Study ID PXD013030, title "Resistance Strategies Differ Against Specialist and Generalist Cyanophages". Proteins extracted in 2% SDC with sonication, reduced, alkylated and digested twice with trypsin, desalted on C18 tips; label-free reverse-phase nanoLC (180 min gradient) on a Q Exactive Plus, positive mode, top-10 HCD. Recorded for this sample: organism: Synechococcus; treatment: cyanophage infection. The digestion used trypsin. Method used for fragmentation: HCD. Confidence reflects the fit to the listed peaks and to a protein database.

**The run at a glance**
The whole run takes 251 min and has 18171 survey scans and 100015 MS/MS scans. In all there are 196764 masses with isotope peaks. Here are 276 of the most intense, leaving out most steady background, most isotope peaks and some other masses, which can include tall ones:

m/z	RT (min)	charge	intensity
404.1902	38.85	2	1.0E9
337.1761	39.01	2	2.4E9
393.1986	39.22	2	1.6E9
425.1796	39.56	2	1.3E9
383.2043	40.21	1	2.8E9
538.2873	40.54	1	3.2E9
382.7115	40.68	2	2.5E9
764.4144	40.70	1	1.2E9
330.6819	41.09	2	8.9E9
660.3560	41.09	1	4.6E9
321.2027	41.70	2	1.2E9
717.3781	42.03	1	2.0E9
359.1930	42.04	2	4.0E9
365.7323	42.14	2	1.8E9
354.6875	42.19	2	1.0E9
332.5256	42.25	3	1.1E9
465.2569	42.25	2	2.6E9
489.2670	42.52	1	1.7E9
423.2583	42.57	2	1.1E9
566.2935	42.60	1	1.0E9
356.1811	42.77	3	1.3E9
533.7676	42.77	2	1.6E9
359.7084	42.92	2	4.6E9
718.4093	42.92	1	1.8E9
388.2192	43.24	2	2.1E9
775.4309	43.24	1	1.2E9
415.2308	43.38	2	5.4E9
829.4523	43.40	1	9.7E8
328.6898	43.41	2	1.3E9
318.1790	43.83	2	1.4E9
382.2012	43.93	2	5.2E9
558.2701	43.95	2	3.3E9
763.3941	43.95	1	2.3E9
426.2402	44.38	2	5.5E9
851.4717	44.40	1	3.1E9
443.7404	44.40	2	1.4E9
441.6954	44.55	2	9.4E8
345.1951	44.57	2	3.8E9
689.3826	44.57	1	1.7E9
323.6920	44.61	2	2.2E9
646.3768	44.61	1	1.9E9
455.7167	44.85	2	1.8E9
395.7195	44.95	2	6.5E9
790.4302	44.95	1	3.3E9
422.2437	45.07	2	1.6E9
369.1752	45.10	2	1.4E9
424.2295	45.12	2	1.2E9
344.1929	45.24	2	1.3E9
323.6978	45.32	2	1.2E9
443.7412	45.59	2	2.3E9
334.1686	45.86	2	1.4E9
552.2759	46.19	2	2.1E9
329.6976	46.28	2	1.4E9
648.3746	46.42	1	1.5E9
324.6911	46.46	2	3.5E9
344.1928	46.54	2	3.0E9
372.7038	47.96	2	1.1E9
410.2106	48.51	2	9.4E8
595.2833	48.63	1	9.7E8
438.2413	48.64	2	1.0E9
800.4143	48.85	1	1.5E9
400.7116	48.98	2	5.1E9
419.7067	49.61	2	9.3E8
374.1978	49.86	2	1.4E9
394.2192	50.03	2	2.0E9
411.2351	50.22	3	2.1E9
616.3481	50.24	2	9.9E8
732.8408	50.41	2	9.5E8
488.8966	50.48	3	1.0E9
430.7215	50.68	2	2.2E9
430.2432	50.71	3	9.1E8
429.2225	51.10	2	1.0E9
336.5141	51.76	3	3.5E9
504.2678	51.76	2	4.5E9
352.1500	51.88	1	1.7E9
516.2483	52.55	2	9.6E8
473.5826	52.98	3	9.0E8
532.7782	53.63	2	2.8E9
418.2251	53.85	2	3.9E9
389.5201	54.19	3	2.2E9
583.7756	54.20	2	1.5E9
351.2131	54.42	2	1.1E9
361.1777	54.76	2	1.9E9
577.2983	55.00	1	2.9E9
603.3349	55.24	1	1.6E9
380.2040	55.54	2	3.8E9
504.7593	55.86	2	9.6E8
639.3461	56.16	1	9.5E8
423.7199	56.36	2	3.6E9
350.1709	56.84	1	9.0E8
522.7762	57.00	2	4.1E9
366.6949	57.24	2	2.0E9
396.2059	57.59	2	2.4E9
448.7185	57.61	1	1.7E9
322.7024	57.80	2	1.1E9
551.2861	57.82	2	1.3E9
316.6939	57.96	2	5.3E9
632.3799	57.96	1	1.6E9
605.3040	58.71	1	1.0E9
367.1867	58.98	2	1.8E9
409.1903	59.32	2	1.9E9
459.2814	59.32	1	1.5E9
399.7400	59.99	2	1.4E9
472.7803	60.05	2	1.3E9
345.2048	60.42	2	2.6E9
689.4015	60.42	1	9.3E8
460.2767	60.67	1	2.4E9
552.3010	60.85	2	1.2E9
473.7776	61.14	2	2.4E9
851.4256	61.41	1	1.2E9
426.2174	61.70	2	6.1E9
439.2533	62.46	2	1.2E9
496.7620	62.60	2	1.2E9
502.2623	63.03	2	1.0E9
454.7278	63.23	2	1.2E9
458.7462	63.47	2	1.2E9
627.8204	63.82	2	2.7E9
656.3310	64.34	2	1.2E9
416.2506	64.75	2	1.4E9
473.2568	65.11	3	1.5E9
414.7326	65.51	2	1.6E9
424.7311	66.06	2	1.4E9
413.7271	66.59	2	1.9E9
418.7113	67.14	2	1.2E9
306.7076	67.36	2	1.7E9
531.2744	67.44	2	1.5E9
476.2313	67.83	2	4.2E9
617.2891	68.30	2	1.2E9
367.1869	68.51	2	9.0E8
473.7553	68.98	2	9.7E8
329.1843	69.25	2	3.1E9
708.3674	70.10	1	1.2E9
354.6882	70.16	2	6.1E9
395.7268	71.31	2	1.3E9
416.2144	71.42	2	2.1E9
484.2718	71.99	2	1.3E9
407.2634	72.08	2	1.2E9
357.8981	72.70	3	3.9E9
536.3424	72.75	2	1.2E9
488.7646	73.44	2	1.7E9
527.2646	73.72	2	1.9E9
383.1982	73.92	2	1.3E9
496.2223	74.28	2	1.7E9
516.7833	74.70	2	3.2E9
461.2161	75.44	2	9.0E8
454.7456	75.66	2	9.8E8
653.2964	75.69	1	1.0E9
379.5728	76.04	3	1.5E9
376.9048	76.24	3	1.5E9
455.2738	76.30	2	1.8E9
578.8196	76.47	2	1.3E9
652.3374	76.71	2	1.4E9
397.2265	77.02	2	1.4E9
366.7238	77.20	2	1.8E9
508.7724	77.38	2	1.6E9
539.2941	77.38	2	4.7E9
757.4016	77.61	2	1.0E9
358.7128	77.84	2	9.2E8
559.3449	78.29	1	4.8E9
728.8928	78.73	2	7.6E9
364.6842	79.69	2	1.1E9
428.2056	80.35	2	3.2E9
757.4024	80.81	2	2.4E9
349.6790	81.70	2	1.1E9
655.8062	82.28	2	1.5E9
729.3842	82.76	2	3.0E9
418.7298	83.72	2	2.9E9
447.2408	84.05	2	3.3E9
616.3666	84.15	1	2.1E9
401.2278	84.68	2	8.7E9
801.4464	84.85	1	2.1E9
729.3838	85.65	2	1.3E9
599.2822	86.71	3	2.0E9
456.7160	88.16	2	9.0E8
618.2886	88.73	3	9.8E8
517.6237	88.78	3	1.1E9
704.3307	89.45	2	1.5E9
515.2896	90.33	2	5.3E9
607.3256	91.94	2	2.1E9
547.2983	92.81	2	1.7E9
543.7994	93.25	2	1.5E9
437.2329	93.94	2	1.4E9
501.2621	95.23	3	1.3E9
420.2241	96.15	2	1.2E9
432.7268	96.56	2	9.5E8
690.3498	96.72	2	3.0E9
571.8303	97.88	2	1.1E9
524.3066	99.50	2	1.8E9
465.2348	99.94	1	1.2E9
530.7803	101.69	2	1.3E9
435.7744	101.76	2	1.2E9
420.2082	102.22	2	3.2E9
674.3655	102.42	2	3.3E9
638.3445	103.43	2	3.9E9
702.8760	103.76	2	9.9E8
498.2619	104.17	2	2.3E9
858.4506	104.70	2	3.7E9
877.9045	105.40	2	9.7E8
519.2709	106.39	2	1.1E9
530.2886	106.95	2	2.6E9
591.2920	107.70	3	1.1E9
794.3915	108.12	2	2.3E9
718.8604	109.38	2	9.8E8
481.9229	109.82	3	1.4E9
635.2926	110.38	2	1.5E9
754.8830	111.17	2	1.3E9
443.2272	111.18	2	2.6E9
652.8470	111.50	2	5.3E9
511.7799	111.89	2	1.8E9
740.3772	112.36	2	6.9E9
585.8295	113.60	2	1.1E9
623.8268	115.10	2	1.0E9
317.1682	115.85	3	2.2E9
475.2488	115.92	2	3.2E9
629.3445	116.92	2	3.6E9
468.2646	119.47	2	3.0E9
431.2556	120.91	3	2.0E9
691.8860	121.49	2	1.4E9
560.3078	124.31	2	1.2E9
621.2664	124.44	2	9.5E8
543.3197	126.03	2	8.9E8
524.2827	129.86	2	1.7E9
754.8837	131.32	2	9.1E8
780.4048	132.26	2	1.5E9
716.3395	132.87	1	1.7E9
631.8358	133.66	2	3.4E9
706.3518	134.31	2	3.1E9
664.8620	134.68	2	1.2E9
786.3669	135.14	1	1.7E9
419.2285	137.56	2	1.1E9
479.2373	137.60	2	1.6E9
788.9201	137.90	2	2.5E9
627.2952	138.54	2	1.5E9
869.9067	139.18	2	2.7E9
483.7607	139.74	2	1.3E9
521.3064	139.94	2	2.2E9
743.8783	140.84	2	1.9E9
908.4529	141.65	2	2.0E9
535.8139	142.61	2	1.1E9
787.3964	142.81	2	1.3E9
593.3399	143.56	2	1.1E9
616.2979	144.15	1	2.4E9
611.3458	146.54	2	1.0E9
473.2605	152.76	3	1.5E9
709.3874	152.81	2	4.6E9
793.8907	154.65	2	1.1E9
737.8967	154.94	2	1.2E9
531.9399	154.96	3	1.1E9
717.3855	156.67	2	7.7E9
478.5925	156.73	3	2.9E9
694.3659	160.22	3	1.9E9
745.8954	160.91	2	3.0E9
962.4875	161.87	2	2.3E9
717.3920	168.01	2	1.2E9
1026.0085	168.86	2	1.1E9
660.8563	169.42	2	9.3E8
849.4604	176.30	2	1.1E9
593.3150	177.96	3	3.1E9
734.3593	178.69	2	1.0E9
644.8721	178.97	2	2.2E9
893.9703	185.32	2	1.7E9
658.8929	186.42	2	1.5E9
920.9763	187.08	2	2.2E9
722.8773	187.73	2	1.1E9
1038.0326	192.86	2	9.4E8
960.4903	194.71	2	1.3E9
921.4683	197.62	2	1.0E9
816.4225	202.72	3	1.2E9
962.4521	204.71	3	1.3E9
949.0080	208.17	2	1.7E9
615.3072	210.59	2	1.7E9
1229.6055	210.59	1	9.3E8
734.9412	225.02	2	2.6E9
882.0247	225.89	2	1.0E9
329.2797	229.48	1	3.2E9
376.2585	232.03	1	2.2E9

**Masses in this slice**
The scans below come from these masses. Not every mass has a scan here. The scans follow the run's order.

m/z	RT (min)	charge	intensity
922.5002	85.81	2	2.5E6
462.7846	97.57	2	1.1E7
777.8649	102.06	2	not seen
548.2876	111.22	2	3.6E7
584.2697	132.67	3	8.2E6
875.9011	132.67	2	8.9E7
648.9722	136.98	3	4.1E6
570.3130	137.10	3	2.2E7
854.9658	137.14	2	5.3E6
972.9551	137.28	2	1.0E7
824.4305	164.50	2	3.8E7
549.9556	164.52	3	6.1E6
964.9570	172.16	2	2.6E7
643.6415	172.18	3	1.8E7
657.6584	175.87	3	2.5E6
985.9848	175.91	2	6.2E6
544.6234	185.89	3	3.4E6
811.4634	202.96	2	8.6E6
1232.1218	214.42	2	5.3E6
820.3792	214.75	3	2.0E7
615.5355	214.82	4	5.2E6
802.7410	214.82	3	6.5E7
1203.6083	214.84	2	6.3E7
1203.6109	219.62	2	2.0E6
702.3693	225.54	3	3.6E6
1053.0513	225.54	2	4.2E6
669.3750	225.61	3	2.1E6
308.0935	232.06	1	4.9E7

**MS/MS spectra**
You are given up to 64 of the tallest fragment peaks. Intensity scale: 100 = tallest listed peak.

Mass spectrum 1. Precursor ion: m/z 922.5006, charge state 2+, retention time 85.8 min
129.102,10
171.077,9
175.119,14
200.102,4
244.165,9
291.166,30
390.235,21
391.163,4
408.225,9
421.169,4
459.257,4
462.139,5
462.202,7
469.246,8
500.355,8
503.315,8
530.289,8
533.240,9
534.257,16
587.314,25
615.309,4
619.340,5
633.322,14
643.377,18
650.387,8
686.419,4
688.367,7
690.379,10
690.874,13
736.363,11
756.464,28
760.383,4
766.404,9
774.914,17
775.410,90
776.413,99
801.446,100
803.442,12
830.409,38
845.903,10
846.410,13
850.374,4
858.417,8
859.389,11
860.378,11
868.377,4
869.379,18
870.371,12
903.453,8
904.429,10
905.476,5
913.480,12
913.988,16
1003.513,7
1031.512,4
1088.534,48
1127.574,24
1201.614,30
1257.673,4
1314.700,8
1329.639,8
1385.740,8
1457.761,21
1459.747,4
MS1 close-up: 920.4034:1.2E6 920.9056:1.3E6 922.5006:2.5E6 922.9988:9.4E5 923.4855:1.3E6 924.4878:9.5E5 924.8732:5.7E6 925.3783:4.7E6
Best match: KSAATALIGQTNTPASGGAK
How sure: 90%
Ions assigned: 129.102: y1-H2O, 459.257: b5, 530.289: b6, 587.314: y7, 643.377: b7, 688.367: y8, 756.464: b8, 776.413: b17-H2O++, 903.453: y10, 913.988: p-NH3++, 1031.512: y11, 1088.534: y12, 1201.614: y13, 1257.673: b13, 1314.700: y14, 1385.740: y15

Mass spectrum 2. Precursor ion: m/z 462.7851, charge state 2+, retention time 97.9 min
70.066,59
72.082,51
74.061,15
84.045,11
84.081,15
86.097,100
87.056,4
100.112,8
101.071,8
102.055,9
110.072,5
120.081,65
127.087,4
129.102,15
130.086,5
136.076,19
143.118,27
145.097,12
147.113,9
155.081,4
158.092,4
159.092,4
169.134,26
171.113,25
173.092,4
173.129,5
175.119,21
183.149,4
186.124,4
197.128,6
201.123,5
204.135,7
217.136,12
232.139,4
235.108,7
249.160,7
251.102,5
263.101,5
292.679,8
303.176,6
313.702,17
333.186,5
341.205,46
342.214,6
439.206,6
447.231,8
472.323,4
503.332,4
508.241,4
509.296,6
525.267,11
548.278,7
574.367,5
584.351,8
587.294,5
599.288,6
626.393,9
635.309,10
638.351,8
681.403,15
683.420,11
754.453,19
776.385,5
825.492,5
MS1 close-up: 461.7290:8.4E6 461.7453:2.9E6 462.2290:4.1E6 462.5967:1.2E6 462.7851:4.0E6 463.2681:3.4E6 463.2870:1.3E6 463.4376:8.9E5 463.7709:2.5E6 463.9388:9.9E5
Best match: VAAGPGLLAR
How sure: 99%
Ions assigned: 70.066: P immonium, 72.082: V immonium, 86.097: L/I immonium, 127.087: internal GP-CO, 143.118: a2, 155.081: internal GP, 158.092: y1-NH3, 171.113: b2, 175.119: y1, 313.702: y6++, 342.214: y7++, 472.323: y4, 626.393: y6, 683.420: y7, 754.453: y8, 825.492: y9

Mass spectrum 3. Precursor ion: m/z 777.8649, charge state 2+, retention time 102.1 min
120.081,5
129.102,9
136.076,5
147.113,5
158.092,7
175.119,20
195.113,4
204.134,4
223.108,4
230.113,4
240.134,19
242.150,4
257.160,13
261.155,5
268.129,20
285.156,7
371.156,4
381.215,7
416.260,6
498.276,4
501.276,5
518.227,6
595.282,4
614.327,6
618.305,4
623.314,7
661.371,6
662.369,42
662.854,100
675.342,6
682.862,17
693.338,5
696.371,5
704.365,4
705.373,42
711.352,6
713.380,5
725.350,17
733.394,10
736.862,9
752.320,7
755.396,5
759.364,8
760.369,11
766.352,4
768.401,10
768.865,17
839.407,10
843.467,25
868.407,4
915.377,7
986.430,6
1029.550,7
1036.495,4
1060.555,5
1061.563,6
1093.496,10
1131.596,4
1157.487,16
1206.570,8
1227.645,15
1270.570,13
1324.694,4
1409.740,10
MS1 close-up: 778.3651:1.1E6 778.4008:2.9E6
Best match: (+57.02)-QVLGNAYVM(+15.99)DSER
How sure: 55%
Alternative assignments: something else, probability 45%
Ions assigned: 136.076: Y immonium, 158.092: a1, 175.119: y1, 257.160: a2, 268.129: b2-NH3, 285.156: b2, 381.215: b3-NH3, 623.314: b6-NH3, 752.320: y6, 768.865: p-H2O++, 915.377: y7, 986.430: y8, 1093.496: y10-CH4SO, 1157.487: y10, 1206.570: y11-CH4SO, 1270.570: y11

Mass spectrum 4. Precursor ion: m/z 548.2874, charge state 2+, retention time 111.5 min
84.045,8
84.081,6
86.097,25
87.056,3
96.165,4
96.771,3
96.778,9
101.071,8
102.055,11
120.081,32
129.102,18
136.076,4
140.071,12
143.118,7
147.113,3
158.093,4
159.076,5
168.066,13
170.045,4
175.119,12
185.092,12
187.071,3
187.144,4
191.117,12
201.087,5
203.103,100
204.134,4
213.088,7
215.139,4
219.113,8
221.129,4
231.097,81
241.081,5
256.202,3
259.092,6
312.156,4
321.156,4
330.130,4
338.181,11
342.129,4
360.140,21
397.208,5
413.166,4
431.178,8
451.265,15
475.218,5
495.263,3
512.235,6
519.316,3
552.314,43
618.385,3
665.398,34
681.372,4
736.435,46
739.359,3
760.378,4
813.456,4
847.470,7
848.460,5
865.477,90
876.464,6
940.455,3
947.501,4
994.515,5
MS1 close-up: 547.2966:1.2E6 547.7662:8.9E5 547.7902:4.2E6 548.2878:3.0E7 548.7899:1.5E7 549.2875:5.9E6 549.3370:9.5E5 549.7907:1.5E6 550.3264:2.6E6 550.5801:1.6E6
Best match: TEEALTLYR
How sure: 99%
Ions assigned: 84.045: E-H2O immonium, 86.097: L/I immonium, 102.055: E immonium, 136.076: Y immonium, 158.093: y1-NH3, 175.119: y1, 187.144: internal LT-CO, 201.087: internal EA, 203.103: a2, 213.088: b2-H2O, 215.139: internal LT, 231.097: b2, 241.081: internal EE-H2O, 259.092: internal EE, 321.156: y2-NH3, 330.130: internal EEA, 338.181: y2, 342.129: b3-H2O, 360.140: b3, 413.166: b4-H2O, 431.178: b4, 451.265: y3, 552.314: y4, 665.398: y5, 736.435: y6, 847.470: y7-H2O, 865.477: y7, 994.515: y8

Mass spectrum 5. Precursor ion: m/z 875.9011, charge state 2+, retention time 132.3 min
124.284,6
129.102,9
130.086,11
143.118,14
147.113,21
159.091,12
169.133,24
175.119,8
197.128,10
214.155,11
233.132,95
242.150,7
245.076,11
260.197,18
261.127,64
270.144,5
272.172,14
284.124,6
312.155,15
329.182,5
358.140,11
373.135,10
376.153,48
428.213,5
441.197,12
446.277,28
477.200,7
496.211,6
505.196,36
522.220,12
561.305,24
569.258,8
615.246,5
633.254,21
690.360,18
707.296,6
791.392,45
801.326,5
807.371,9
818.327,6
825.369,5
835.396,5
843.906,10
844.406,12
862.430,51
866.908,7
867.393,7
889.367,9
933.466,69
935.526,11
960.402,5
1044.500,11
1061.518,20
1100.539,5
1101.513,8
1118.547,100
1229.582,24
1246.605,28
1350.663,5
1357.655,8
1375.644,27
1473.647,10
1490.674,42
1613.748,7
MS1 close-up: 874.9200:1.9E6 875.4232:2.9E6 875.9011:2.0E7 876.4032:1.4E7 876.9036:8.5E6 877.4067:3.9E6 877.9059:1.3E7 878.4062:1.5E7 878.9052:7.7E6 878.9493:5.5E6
Best match: M(+15.99)LDEQGQAATEDWIK
How sure: 99%
Ions assigned: 129.102: y1-H2O, 130.086: y1-NH3, 147.113: y1, 159.091: W immonium, 197.128: b2-CH4SO, 233.132: a2, 245.076: internal DE, 260.197: y2, 261.127: b2, 312.155: b3-CH4SO, 358.140: b3-H2O, 373.135: internal DEQ, 376.153: b3, 441.197: b4-CH4SO, 446.277: y3, 477.200: a4, 505.196: b4, 561.305: y4, 569.258: b5-CH4SO, 615.246: b5-H2O, 633.254: b5, 791.392: y6, 818.327: b7, 825.369: b8-CH4SO, 843.906: p-CH4SO++, 844.406: p-CH4SO++ iso1, 862.430: y7, 867.393: p-NH3++, 889.367: b8, 933.466: y8, 960.402: b9, 1044.500: y9-NH3, 1061.518: y9, 1100.539: y10-H2O, 1101.513: y10-NH3, 1118.547: y10, 1229.582: y11-NH3, 1246.605: y11, 1375.644: y12, 1473.647: y13-NH3, 1490.674: y13

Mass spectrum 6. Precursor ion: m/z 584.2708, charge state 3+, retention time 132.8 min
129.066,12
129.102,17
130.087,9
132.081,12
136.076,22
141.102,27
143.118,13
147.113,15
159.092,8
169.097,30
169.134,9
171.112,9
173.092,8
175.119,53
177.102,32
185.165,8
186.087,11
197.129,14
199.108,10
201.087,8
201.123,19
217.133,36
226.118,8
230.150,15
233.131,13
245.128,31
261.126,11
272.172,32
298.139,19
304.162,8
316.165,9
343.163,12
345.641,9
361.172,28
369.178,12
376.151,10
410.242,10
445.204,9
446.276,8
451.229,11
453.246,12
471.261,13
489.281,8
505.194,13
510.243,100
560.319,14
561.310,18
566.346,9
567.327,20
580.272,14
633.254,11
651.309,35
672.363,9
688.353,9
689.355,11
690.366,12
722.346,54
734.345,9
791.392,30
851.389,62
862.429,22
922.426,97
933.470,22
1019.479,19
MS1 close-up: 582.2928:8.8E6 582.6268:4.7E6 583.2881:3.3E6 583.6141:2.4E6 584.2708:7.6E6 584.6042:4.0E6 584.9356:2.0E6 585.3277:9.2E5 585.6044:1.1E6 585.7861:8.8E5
The same neutral mass as scan 5, at another charge and at about the same time. Recurring here: scan 5's b3, b4, b5, y1, y3, y6, y7 and y8.
Best match: M(+15.99)LDEQGQAATEDWIK
How sure: 99%
Ions assigned: 129.102: y1-H2O, 130.087: y1-NH3, 147.113: y1, 159.092: W immonium, 197.129: b2-CH4SO, 233.131: a2, 261.126: b2, 376.151: b3, 446.276: y3, 505.194: b4, 633.254: b5, 791.392: y6, 862.429: y7, 933.470: y8

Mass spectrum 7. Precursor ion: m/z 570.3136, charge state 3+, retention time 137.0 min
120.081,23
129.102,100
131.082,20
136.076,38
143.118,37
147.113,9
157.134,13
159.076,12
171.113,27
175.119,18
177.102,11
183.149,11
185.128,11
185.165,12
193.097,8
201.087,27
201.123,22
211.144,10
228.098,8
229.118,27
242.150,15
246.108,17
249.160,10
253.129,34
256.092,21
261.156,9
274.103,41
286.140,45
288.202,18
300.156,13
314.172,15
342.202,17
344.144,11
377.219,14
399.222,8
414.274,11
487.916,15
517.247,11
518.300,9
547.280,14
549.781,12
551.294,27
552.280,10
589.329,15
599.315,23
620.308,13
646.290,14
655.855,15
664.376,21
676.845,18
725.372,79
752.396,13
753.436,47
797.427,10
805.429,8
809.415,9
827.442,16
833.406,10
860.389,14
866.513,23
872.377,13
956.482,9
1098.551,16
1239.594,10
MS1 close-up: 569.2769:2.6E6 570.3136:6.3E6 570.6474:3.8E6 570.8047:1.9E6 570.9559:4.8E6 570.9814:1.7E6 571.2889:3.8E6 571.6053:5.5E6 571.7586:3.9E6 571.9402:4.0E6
Best match: VADLLVSDVHITANKN
How sure: 99%
Ions assigned: 131.082: y2++, 143.118: a2, 171.113: b2, 261.156: y2, 286.140: b3, 399.222: b4, 547.280: y5, 549.781: y10++, 599.315: y11++, 655.855: y12++, 797.427: y7, 805.429: y15++, 1098.551: y10

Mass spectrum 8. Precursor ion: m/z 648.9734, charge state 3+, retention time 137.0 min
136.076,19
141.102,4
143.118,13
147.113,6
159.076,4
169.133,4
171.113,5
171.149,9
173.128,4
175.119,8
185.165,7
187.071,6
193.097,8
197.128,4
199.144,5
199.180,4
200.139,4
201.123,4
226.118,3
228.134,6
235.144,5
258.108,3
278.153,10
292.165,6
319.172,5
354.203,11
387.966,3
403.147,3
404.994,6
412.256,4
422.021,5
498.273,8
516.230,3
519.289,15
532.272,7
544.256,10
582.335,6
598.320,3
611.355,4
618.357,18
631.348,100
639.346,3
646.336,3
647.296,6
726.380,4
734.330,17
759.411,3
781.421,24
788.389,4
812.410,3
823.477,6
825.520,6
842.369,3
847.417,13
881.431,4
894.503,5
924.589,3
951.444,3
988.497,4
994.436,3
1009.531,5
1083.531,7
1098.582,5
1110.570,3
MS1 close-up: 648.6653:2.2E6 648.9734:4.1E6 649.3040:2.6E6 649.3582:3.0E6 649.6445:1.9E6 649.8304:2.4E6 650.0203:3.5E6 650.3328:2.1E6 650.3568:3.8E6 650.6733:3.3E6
Best match: VVQEAFNYM(+15.99)LSDAAQDK
How sure: 99%
Ions assigned: 136.076: Y immonium, 147.113: y1, 171.149: a2, 199.144: b2, 532.272: y5, 647.296: y6, 734.330: y7, 788.389: b7, 847.417: y8, 951.444: b8, 994.436: y9

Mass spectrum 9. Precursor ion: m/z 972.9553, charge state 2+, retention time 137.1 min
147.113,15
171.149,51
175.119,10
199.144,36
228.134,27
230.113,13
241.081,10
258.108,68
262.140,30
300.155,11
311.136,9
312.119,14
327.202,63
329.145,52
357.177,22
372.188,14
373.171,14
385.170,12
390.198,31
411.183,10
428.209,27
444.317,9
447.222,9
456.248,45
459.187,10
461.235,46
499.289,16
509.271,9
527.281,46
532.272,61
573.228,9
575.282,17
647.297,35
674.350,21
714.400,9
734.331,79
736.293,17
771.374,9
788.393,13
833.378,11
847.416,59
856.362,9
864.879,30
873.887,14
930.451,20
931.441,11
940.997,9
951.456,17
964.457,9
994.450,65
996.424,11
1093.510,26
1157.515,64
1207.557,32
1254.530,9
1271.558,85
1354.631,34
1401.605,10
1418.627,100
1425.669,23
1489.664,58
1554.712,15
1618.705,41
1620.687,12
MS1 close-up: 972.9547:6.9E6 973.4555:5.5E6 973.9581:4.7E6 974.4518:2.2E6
Same neutral mass as scan 8, in a different charge state and at about the same time. Recurring here: that scan's b7, b8, y1, y5, y6, y7, y8 and y9.
Best match: VVQEAFNYM(+15.99)LSDAAQDK
How sure: 99%
Ions assigned: 147.113: y1, 171.149: a2, 199.144: b2, 228.134: internal VQ, 230.113: internal QE-CO, 258.108: internal QE, 262.140: y2, 311.136: internal QEA-H2O, 327.202: b3, 329.145: internal QEA, 357.177: internal VQE, 372.188: y3-H2O, 373.171: y3-NH3, 390.198: y3, 456.248: b4, 461.235: y4, 499.289: a5, 509.271: b5-H2O, 527.281: b5, 532.272: y5, 647.297: y6, 674.350: b6, 734.331: y7, 771.374: b7-NH3, 788.393: b7, 847.416: y8, 864.879: y15-H2O++, 873.887: y15++, 930.451: y9-CH4SO, 951.456: b8, 994.450: y9, 1093.510: y10-CH4SO, 1157.515: y10, 1207.557: y11-CH4SO, 1254.530: y11-NH3, 1271.558: y11, 1354.631: y12-CH4SO, 1401.605: y12-NH3, 1418.627: y12, 1425.669: y13-CH4SO, 1489.664: y13, 1554.712: y14-CH4SO, 1618.705: y14

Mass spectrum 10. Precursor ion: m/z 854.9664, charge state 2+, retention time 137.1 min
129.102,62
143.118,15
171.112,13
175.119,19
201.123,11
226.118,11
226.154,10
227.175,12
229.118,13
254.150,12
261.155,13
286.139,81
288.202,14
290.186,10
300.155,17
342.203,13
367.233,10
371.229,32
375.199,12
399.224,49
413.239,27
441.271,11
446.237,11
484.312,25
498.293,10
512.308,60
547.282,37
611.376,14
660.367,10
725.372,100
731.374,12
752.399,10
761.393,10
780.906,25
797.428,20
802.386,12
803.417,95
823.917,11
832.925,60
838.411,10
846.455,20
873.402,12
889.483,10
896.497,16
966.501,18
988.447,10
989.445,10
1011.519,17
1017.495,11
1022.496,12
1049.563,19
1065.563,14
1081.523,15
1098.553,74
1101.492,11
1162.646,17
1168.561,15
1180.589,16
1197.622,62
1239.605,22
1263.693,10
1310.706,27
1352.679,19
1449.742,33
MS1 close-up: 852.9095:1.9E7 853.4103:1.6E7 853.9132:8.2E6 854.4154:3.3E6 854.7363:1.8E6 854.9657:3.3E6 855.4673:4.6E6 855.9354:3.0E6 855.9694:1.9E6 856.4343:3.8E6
The same neutral mass as scan 7, in a different charge state and at about the same time. Shared peaks include that scan's b2, b3, b4, y2, y5, y7 and y10.
Best match: VADLLVSDVHITANKN
How sure: 99%
Ions assigned: 143.118: a2, 171.112: b2, 201.123: internal DL-CO, 227.175: internal LL, 229.118: internal DL, 261.155: y2, 286.139: b3, 300.155: internal ADL, 342.203: internal DLL, 371.229: a4, 375.199: y3, 399.224: b4, 413.239: internal ADLL, 441.271: internal DLLV, 446.237: y4, 484.312: a5, 512.308: b5, 547.282: y5, 611.376: b6, 660.367: y6, 761.393: y14-NH3++, 797.428: y7, 846.455: p-NH3++, 896.497: y8, 1011.519: y9, 1049.563: b10, 1081.523: y10-NH3, 1098.553: y10, 1162.646: b11, 1180.589: y11-NH3, 1197.622: y11, 1263.693: b12, 1310.706: y12

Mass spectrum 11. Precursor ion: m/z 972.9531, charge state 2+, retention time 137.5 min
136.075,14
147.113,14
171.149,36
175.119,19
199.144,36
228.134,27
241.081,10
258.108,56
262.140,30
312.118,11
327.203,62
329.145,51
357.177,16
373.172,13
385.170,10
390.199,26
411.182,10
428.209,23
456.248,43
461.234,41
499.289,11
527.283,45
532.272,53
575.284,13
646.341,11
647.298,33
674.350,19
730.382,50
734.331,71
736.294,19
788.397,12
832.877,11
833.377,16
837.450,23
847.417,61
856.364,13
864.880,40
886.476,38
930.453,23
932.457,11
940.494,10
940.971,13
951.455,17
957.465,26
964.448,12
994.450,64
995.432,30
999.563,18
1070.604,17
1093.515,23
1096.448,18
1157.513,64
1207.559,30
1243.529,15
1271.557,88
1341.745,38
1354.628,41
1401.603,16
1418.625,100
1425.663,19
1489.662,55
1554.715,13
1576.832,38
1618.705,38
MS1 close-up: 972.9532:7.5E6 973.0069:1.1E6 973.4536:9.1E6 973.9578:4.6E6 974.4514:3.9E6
Same precursor as scan 9 and at about the same time. Shared peaks include that scan's y7, y8, y9, y10, y11, y12, y13 and y14.
Best match: VVQEAFNYM(+15.99)LSDAAQDK
How sure: 99%
Ions assigned: 136.075: Y immonium, 147.113: y1, 171.149: a2, 199.144: b2, 228.134: internal VQ, 258.108: internal QE, 262.140: y2, 327.203: b3, 329.145: internal QEA, 357.177: internal VQE, 373.172: y3-NH3, 390.199: y3, 456.248: b4, 461.234: y4, 499.289: a5, 527.283: b5, 532.272: y5, 647.298: y6, 674.350: b6, 734.331: y7, 788.397: b7, 847.417: y8, 864.880: y15-H2O++, 930.453: y9-CH4SO, 951.455: b8, 964.448: p-NH3++, 994.450: y9, 1093.515: y10-CH4SO, 1157.513: y10, 1207.559: y11-CH4SO, 1271.557: y11, 1354.628: y12-CH4SO, 1401.603: y12-NH3, 1418.625: y12, 1425.663: y13-CH4SO, 1489.662: y13, 1554.715: y14-CH4SO, 1618.705: y14

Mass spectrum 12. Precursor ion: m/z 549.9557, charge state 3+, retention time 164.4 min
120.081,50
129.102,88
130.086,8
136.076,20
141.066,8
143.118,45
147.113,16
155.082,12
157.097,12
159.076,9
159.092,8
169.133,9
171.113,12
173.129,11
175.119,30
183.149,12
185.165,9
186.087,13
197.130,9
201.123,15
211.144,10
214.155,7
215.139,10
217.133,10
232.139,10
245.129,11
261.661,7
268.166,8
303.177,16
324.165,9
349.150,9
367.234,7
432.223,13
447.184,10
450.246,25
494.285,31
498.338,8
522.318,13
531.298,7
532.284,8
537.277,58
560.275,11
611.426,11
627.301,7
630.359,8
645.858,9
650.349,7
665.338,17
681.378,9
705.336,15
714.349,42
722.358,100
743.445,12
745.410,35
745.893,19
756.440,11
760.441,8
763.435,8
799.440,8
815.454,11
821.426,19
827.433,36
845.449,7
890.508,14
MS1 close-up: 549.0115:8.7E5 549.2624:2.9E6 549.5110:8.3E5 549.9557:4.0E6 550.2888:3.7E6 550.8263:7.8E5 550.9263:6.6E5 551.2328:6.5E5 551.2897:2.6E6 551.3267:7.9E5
Best match: LEGM(+15.99)LPGLVGQSFAGR
How sure: 99%
Ions assigned: 120.081: F immonium, 129.102: internal VG-CO, 143.118: internal GL-CO, 155.082: internal PG, 157.097: internal VG, 171.113: internal GL, 175.119: y1, 183.149: internal LP-CO, 186.087: internal GQ, 211.144: internal LP, 215.139: a2, 232.139: y2, 268.166: internal LPG, 303.177: y3, 324.165: y6-H2O++, 367.234: internal PGLV, 450.246: y4, 532.284: a5, 537.277: y5, 560.275: b5, 650.349: b7-CH4SO, 665.338: y6, 705.336: y7-NH3, 714.349: b7, 722.358: y7, 763.435: b8-CH4SO, 799.440: a8, 821.426: y8, 827.433: b8

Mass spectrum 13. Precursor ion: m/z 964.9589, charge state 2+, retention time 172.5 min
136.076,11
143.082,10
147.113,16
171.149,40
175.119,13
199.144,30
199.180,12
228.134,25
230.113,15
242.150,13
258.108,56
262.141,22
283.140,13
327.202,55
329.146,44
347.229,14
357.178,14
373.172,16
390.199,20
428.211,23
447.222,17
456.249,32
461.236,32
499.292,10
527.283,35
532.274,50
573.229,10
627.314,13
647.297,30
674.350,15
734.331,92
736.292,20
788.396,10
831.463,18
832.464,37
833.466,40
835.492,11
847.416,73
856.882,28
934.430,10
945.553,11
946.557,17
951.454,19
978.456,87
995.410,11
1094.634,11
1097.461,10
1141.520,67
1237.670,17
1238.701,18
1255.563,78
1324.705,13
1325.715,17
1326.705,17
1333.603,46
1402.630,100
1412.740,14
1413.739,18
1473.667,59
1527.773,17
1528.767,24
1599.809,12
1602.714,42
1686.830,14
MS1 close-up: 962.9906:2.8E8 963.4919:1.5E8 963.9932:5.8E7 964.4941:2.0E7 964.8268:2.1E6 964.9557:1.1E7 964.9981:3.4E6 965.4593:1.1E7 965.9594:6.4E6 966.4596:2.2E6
Relative to scan 11, the neutral mass is about 15.99 Da lighter. Recurring here: that scan's y1, y2, y3, y4, y5, y6, y7 and y8. Shifted by that mass: scan 11's y9 to 978.456, y10 to 1141.520, y11 to 1255.563, y12 to 1402.630, y13 to 1473.667.
Best match: VVQEAFNYMLSDAAQDK
How sure: 99%
Ions assigned: 136.076: Y immonium, 143.082: internal AA, 147.113: y1, 171.149: a2, 199.144: b2, 228.134: internal VQ, 230.113: internal QE-CO, 258.108: internal QE, 262.141: y2, 327.202: b3, 329.146: internal QEA, 357.178: internal VQE, 373.172: y3-NH3, 390.199: y3, 428.211: internal VQEA, 456.249: b4, 461.236: y4, 527.283: b5, 532.274: y5, 647.297: y6, 674.350: b6, 734.331: y7, 788.396: b7, 847.416: y8, 856.882: y15-H2O++, 934.430: b8-NH3, 951.454: b8, 978.456: y9, 1141.520: y10, 1255.563: y11, 1402.630: y12, 1473.667: y13, 1602.714: y14

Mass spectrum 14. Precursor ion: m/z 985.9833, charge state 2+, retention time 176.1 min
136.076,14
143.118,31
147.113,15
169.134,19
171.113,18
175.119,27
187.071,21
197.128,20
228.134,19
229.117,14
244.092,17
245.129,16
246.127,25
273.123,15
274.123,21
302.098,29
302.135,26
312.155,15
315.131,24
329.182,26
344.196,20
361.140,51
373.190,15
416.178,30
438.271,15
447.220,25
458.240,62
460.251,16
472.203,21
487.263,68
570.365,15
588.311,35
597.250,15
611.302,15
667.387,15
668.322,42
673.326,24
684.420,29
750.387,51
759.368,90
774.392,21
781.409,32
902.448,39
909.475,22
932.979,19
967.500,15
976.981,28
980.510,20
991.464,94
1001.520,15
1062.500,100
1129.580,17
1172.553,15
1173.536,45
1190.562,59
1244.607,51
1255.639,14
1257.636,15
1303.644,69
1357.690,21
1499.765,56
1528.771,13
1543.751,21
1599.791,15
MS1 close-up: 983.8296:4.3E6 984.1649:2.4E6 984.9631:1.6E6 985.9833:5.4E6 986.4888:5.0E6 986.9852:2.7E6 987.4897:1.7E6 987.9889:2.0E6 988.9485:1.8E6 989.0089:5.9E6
Best match: QDALDAIDQVQWTPASGR
How sure: 99%
Ions assigned: 175.119: y1, 244.092: b2, 315.131: b3, 487.263: y5, 588.311: y6, 597.250: b6-NH3, 774.392: y7, 902.448: y8, 976.981: p-H2O++, 1001.520: y9, 1129.580: y10, 1244.607: y11, 1357.690: y12, 1543.751: y14

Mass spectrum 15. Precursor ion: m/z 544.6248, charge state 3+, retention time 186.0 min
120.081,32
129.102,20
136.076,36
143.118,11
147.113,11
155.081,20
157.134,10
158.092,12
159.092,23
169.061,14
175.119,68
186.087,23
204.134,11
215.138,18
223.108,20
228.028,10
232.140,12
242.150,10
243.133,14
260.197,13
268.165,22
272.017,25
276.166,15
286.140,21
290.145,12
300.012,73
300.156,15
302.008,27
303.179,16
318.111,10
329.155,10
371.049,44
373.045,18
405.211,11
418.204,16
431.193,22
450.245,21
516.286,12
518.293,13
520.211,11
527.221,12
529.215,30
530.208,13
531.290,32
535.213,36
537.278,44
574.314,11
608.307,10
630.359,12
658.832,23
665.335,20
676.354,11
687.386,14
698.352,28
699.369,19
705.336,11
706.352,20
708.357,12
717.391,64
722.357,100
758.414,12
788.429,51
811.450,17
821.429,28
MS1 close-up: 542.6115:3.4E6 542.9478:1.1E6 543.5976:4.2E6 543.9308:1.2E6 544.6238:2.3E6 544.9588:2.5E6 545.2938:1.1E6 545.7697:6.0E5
Relative to scan 12, the neutral mass is about 15.99 Da lighter. The peaks in common include that scan's y1, y2, y3, y4, y5, y6, y7 and y8. Moved by the same mass: scan 12's b7 to 698.352.
Best match: LEGMLPGLVGQSFAGR
How sure: 99%
Ions assigned: 120.081: F immonium, 158.092: y1-NH3, 175.119: y1, 215.138: a2, 232.140: y2, 243.133: b2, 268.165: internal LPG, 300.156: b3, 303.179: y3, 318.111: internal EGM, 431.193: b4, 450.245: y4, 537.278: y5, 665.335: y6, 698.352: b7, 705.336: y7-NH3, 722.357: y7, 821.429: y8

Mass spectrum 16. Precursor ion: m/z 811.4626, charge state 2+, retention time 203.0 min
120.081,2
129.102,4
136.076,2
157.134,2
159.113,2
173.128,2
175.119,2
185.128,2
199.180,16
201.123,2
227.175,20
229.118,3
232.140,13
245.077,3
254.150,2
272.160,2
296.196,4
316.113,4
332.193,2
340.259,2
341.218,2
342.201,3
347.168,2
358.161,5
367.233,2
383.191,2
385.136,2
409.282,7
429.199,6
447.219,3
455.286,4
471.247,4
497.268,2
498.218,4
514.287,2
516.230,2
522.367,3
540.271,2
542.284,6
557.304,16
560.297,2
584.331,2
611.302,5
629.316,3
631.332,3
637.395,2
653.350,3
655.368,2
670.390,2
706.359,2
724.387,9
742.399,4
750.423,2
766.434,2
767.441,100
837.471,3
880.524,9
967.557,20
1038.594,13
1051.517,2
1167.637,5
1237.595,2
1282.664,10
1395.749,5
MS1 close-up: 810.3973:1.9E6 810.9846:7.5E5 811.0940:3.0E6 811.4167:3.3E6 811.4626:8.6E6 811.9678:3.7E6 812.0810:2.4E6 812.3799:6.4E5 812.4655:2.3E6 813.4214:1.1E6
Best match: LLLDEASIPLPLDGR
How sure: 99%
Ions assigned: 173.128: internal SI-CO, 175.119: y1, 199.180: a2, 201.123: internal SI, 227.175: b2, 229.118: internal LD, 232.140: y2, 245.077: internal DE, 254.150: internal ASI-H2O, 272.160: internal ASI, 316.113: internal DEA, 340.259: b3, 342.201: internal LLD, 347.168: y3, 358.161: internal LDE, 383.191: internal PLDG, 429.199: internal LDEA, 455.286: b4, 471.247: internal LLDE, 557.304: y5, 584.331: b5, 655.368: b6, 670.390: y6, 724.387: b7-H2O, 742.399: b7, 767.441: y7, 837.471: b8-H2O, 880.524: y8, 967.557: y9, 1038.594: y10, 1167.637: y11, 1282.664: y12, 1395.749: y13

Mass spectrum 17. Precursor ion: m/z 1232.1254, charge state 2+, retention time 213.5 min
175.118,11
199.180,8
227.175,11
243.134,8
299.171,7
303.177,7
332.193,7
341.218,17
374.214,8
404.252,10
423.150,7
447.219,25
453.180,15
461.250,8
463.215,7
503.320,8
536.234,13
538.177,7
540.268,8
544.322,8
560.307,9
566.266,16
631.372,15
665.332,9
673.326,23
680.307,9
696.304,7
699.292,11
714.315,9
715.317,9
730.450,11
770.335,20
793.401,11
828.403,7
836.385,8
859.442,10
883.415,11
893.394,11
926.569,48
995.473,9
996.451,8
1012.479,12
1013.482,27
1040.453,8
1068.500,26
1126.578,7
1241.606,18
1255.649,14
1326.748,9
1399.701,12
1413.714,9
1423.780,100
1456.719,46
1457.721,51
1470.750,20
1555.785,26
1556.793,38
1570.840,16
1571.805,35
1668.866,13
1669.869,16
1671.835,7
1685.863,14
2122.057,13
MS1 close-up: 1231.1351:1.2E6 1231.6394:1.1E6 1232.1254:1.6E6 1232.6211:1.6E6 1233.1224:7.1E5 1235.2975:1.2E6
Best match: ELLDSYD(+57.02)FPGDDIPVVQVSGLK
How sure: 15%
Alternative assignments: ELLD(+57.02)SYDFPGDDIPVVQVSGLK, probability 10%; something else, probability 75%
Same sequence; the site is what is uncertain.
Ions assigned (best match): 243.134: b2, 404.252: y4, 423.150: internal SYD(+57.02), 503.320: y5, 538.177: internal DSYD(+57.02), 540.268: b5-H2O, 631.372: y6, 730.450: y7, 893.394: b7, 926.569: y9, 1040.453: b8, 1326.748: y13, 1423.780: y14, 1570.840: y15

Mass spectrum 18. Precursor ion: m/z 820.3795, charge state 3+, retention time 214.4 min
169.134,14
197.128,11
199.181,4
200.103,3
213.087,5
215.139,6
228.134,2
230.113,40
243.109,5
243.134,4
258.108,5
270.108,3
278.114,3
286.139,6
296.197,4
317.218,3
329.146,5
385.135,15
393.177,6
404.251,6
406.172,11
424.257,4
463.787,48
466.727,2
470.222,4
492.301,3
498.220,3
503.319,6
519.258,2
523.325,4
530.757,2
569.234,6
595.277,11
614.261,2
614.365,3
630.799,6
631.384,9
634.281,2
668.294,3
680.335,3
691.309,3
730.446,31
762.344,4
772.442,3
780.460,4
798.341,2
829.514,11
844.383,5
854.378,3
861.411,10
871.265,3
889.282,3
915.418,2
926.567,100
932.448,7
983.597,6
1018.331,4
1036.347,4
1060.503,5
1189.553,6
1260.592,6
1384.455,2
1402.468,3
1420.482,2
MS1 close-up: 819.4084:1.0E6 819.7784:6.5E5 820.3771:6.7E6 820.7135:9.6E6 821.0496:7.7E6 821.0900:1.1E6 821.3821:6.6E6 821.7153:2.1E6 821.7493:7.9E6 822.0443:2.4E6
Best match: ELLDSYDFPGDDIPVVQVSGLK, carrying an iron(III) ion in place of three protons (+52.911 Da) at an undetermined site
How sure: 90%
Ions assigned: 169.134: internal PV-CO, 197.128: internal PV, 215.139: a2, 228.134: internal VQ, 243.134: b2, 270.108: internal PGD, 296.197: internal PVV, 317.218: y3, 385.135: internal PGDD, 404.251: y4, 424.257: internal PVVQ, 463.787: y9++, 498.220: internal PGDDI, 503.319: y5, 523.325: internal PVVQV, 730.446: y7, 829.514: y8, 871.265: b7-H2O, 889.282: b7, 926.567: y9, 1018.331: b8-H2O, 1036.347: b8, 1402.468: b12-H2O, 1420.482: b12

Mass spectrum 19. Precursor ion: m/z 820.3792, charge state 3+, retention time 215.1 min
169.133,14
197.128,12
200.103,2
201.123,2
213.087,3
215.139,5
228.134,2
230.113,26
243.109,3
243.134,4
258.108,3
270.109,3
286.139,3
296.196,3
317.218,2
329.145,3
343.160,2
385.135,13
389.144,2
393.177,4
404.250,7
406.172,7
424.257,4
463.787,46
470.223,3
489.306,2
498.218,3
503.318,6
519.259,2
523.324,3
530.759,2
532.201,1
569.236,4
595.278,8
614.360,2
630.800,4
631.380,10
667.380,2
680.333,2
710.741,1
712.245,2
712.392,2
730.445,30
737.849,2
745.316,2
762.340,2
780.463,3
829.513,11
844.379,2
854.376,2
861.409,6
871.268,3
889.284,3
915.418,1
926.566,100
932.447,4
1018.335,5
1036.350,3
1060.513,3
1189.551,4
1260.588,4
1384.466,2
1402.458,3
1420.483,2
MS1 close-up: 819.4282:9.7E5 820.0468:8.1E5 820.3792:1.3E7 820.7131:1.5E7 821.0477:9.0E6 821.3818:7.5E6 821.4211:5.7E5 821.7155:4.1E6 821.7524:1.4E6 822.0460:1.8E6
The same precursor as scan 18. A modification may sit on another residue here, which would move the fragments between the two sites. Recurring here: scan 18's b12, y3, y4, y5, y7, y8, y9 and y9++.
Best match: ELLDSYDFPGDDIPVVQVSGLK with an iron(III) ion in place of three protons (+52.911 Da); the site is not settled
How sure: 90%
Ions assigned: 169.133: internal PV-CO, 197.128: internal PV, 215.139: a2, 228.134: internal VQ, 243.134: b2, 270.109: internal PGD, 296.196: internal PVV, 317.218: y3, 385.135: internal PGDD, 404.250: y4, 424.257: internal PVVQ, 463.787: y9++, 498.218: internal PGDDI, 503.318: y5, 523.324: internal PVVQV, 631.380: y6, 712.392: y14++, 730.445: y7, 829.513: y8, 871.268: b7-H2O, 889.284: b7, 926.566: y9, 1018.335: b8-H2O, 1036.350: b8, 1402.458: b12-H2O, 1420.483: b12

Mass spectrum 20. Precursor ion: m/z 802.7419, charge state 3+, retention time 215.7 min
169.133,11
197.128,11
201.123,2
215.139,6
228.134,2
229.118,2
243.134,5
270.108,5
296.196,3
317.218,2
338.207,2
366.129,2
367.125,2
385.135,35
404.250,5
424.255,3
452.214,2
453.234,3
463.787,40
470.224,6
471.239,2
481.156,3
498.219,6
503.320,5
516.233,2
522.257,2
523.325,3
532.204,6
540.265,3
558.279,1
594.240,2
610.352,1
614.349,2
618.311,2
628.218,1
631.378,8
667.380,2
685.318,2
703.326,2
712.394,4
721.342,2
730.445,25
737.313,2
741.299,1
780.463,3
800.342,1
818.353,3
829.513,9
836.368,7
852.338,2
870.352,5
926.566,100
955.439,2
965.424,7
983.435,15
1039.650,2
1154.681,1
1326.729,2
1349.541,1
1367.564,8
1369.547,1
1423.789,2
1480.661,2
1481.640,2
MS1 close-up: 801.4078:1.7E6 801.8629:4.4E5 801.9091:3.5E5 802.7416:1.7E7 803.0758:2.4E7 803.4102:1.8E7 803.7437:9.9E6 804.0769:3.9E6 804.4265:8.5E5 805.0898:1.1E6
Compared with scan 19, the neutral mass is about 52.91 Da lighter. The peaks in common include that scan's y4, y5, y6, y7, y8, y9, y9++ and y14++. Moved by the same mass: that scan's b7 to 836.368, b8 to 983.435, b12 to 1367.564.
Best match: ELLDSYDFPGDDIPVVQVSGLK
How sure: 99%
Ions assigned: 169.133: internal PV-CO, 197.128: internal PV, 201.123: internal LD-CO, 215.139: a2, 228.134: internal VQ, 229.118: internal LD, 243.134: b2, 270.108: internal PGD, 296.196: internal PVV, 317.218: y3, 338.207: b3-H2O, 366.129: internal DSY, 385.135: internal PGDD, 404.250: y4, 424.255: internal PVVQ, 453.234: b4-H2O, 463.787: y9++, 481.156: internal DSYD, 498.219: internal PGDDI, 503.320: y5, 523.325: internal PVVQV, 540.265: b5-H2O, 558.279: b5, 610.352: internal PVVQVS, 614.349: y6-NH3, 631.378: y6, 703.326: b6-H2O, 712.394: y14++, 721.342: b6, 730.445: y7, 818.353: b7-H2O, 829.513: y8, 836.368: b7, 926.566: y9, 955.439: a8, 965.424: b8-H2O, 983.435: b8, 1039.650: y10, 1154.681: y11, 1326.729: y13, 1367.564: b12, 1423.789: y14, 1480.661: b13

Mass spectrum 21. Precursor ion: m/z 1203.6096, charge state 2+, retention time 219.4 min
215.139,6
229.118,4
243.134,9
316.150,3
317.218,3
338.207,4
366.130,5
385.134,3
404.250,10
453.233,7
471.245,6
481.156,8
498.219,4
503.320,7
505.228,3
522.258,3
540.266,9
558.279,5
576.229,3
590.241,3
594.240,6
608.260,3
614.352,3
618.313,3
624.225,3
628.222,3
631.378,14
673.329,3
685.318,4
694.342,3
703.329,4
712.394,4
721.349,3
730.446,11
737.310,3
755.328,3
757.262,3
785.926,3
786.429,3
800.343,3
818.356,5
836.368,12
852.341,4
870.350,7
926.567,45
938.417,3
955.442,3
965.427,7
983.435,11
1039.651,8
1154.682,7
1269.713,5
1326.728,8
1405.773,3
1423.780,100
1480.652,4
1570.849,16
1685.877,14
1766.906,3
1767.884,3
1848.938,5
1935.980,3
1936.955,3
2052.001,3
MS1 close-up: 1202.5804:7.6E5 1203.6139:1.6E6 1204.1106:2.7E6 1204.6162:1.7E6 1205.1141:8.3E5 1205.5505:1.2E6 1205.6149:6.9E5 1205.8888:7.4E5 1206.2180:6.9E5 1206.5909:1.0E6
Same neutral mass as scan 20, in a different charge state, but 4 min later. The peaks in common include that scan's y6, y7, y9, y10, y11, y13, y14 and y14++.
Best match: ELLDSYDFPGDDIPVVQVSGLK
How sure: 99%
Ions assigned: 215.139: a2, 229.118: internal LD, 243.134: b2, 316.150: internal LDS, 317.218: y3, 338.207: b3-H2O, 366.130: internal DSY, 385.134: internal PGDD, 404.250: y4, 453.233: b4-H2O, 471.245: b4, 481.156: internal DSYD, 498.219: internal PGDDI, 503.320: y5, 540.266: b5-H2O, 558.279: b5, 614.352: y6-NH3, 631.378: y6, 703.329: b6-H2O, 712.394: y14++, 730.446: y7, 785.926: y15++, 786.429: y15++ iso1, 818.356: b7-H2O, 836.368: b7, 926.567: y9, 955.442: a8, 965.427: b8-H2O, 983.435: b8, 1039.651: y10, 1154.682: y11, 1269.713: y12, 1326.728: y13, 1405.773: y14-H2O, 1423.780: y14, 1480.652: b13, 1570.849: y15, 1685.877: y16, 1848.938: y17, 1935.980: y18

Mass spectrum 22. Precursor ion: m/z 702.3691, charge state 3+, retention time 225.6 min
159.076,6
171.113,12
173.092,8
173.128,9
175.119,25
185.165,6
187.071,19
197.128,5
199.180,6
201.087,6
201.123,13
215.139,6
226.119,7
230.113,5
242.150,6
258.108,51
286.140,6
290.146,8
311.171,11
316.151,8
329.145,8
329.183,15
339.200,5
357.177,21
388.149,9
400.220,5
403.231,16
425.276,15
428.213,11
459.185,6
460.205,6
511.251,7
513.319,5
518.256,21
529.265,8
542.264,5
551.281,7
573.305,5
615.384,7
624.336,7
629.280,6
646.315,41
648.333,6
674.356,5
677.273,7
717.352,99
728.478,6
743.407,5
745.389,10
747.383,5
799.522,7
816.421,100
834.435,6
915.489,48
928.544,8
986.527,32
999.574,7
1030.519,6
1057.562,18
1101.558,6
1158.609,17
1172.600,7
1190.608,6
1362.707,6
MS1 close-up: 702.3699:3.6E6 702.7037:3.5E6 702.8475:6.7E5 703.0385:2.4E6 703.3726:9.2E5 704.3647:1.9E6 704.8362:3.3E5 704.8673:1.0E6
Best match: ADAVATLTGFTAAVVAQDLDR
How sure: 99%
Ions assigned: 159.076: a2, 171.113: internal AV, 173.092: internal AT, 175.119: y1, 187.071: b2, 197.128: internal TL-H2O, 215.139: internal TL, 230.113: a3, 242.150: internal AVA, 258.108: b3, 286.140: internal DAV, 290.146: y2, 329.183: a4, 357.177: b4, 400.220: a5, 403.231: y3, 428.213: b5, 511.251: b6-H2O, 518.256: y4, 529.265: b6, 624.336: b7-H2O, 646.315: y5, 717.352: y6, 816.421: y7, 915.489: y8, 986.527: y9, 1030.519: b11-H2O, 1057.562: y10, 1101.558: b12-H2O, 1158.609: y11, 1172.600: b13-H2O, 1190.608: b13, 1362.707: y13

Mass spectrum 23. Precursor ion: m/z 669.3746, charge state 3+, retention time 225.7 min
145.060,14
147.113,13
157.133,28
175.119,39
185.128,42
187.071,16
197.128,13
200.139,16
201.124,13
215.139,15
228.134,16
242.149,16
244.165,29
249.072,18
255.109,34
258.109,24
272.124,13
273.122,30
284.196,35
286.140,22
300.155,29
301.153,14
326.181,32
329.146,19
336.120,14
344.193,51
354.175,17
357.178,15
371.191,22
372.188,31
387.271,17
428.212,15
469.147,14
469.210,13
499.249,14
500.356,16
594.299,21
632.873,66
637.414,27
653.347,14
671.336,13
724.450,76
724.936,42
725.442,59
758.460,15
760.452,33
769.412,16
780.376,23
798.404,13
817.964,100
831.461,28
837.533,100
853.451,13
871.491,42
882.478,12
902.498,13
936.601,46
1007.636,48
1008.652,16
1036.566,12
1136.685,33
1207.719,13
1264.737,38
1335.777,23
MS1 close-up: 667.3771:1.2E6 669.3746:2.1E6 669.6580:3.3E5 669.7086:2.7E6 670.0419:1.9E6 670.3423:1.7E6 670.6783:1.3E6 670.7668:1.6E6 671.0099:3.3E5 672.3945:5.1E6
Best match: AGSGVDALAGAEAVISHLLVR
How sure: 99%
Ions assigned: 145.060: internal GS, 157.133: internal AL-CO, 175.119: y1, 185.128: internal AL, 187.071: internal DA, 201.124: internal IS, 242.149: internal LAG, 255.109: b4-H2O, 258.109: internal GAE, 272.124: internal GVD, 273.122: b4, 284.196: internal AVI, 286.140: internal VDA, 300.155: internal DAL, 301.153: internal GSGV, 329.146: internal AGAE, 344.193: a5, 354.175: b5-H2O, 371.191: internal DALA, 372.188: b5, 387.271: y3, 469.210: b6-H2O, 500.356: y4, 632.873: y12++, 637.414: y5, 671.336: b8, 724.450: y6, 724.936: y14++, 725.442: y14++ iso1, 760.452: y15++, 817.964: y16++, 837.533: y7, 936.601: y8, 1007.636: y9, 1136.685: y10, 1207.719: y11, 1264.737: y12, 1335.777: y13

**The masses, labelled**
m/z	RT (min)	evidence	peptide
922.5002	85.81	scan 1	KSAATALIGQTNTPASGGAK
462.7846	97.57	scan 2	VAAGPGLLAR
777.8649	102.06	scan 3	(+57.02)-QVLGNAYVM(+15.99)DSER (uncertain)
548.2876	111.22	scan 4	TEEALTLYR
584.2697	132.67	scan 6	M(+15.99)LDEQGQAATEDWIK
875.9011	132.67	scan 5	M(+15.99)LDEQGQAATEDWIK
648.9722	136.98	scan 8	VVQEAFNYM(+15.99)LSDAAQDK
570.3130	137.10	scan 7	VADLLVSDVHITANKN
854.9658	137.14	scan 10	VADLLVSDVHITANKN
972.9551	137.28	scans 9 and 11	VVQEAFNYM(+15.99)LSDAAQDK
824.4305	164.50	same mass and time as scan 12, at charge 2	LEGM(+15.99)LPGLVGQSFAGR
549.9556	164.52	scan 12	LEGM(+15.99)LPGLVGQSFAGR
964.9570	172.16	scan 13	VVQEAFNYMLSDAAQDK
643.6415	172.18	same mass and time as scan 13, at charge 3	VVQEAFNYMLSDAAQDK
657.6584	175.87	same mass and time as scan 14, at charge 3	QDALDAIDQVQWTPASGR
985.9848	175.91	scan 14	QDALDAIDQVQWTPASGR
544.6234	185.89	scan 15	LEGMLPGLVGQSFAGR
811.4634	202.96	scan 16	LLLDEASIPLPLDGR
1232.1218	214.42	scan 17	ELLDSYD(+57.02)FPGDDIPVVQVSGLK (only a guess)
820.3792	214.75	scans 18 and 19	ELLDSYDFPGDDIPVVQVSGLK and an iron(III) ion in place of three protons (+52.911 Da), position not fixed by the fragments
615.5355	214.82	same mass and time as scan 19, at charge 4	ELLDSYDFPGDDIPVVQVSGLK with an iron(III) ion in place of three protons (+52.911 Da) (unlocalised)
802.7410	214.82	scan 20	ELLDSYDFPGDDIPVVQVSGLK
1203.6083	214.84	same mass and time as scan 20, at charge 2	ELLDSYDFPGDDIPVVQVSGLK
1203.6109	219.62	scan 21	ELLDSYDFPGDDIPVVQVSGLK
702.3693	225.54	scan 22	ADAVATLTGFTAAVVAQDLDR
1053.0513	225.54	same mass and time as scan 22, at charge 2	ADAVATLTGFTAAVVAQDLDR
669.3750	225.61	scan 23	AGSGVDALAGAEAVISHLLVR
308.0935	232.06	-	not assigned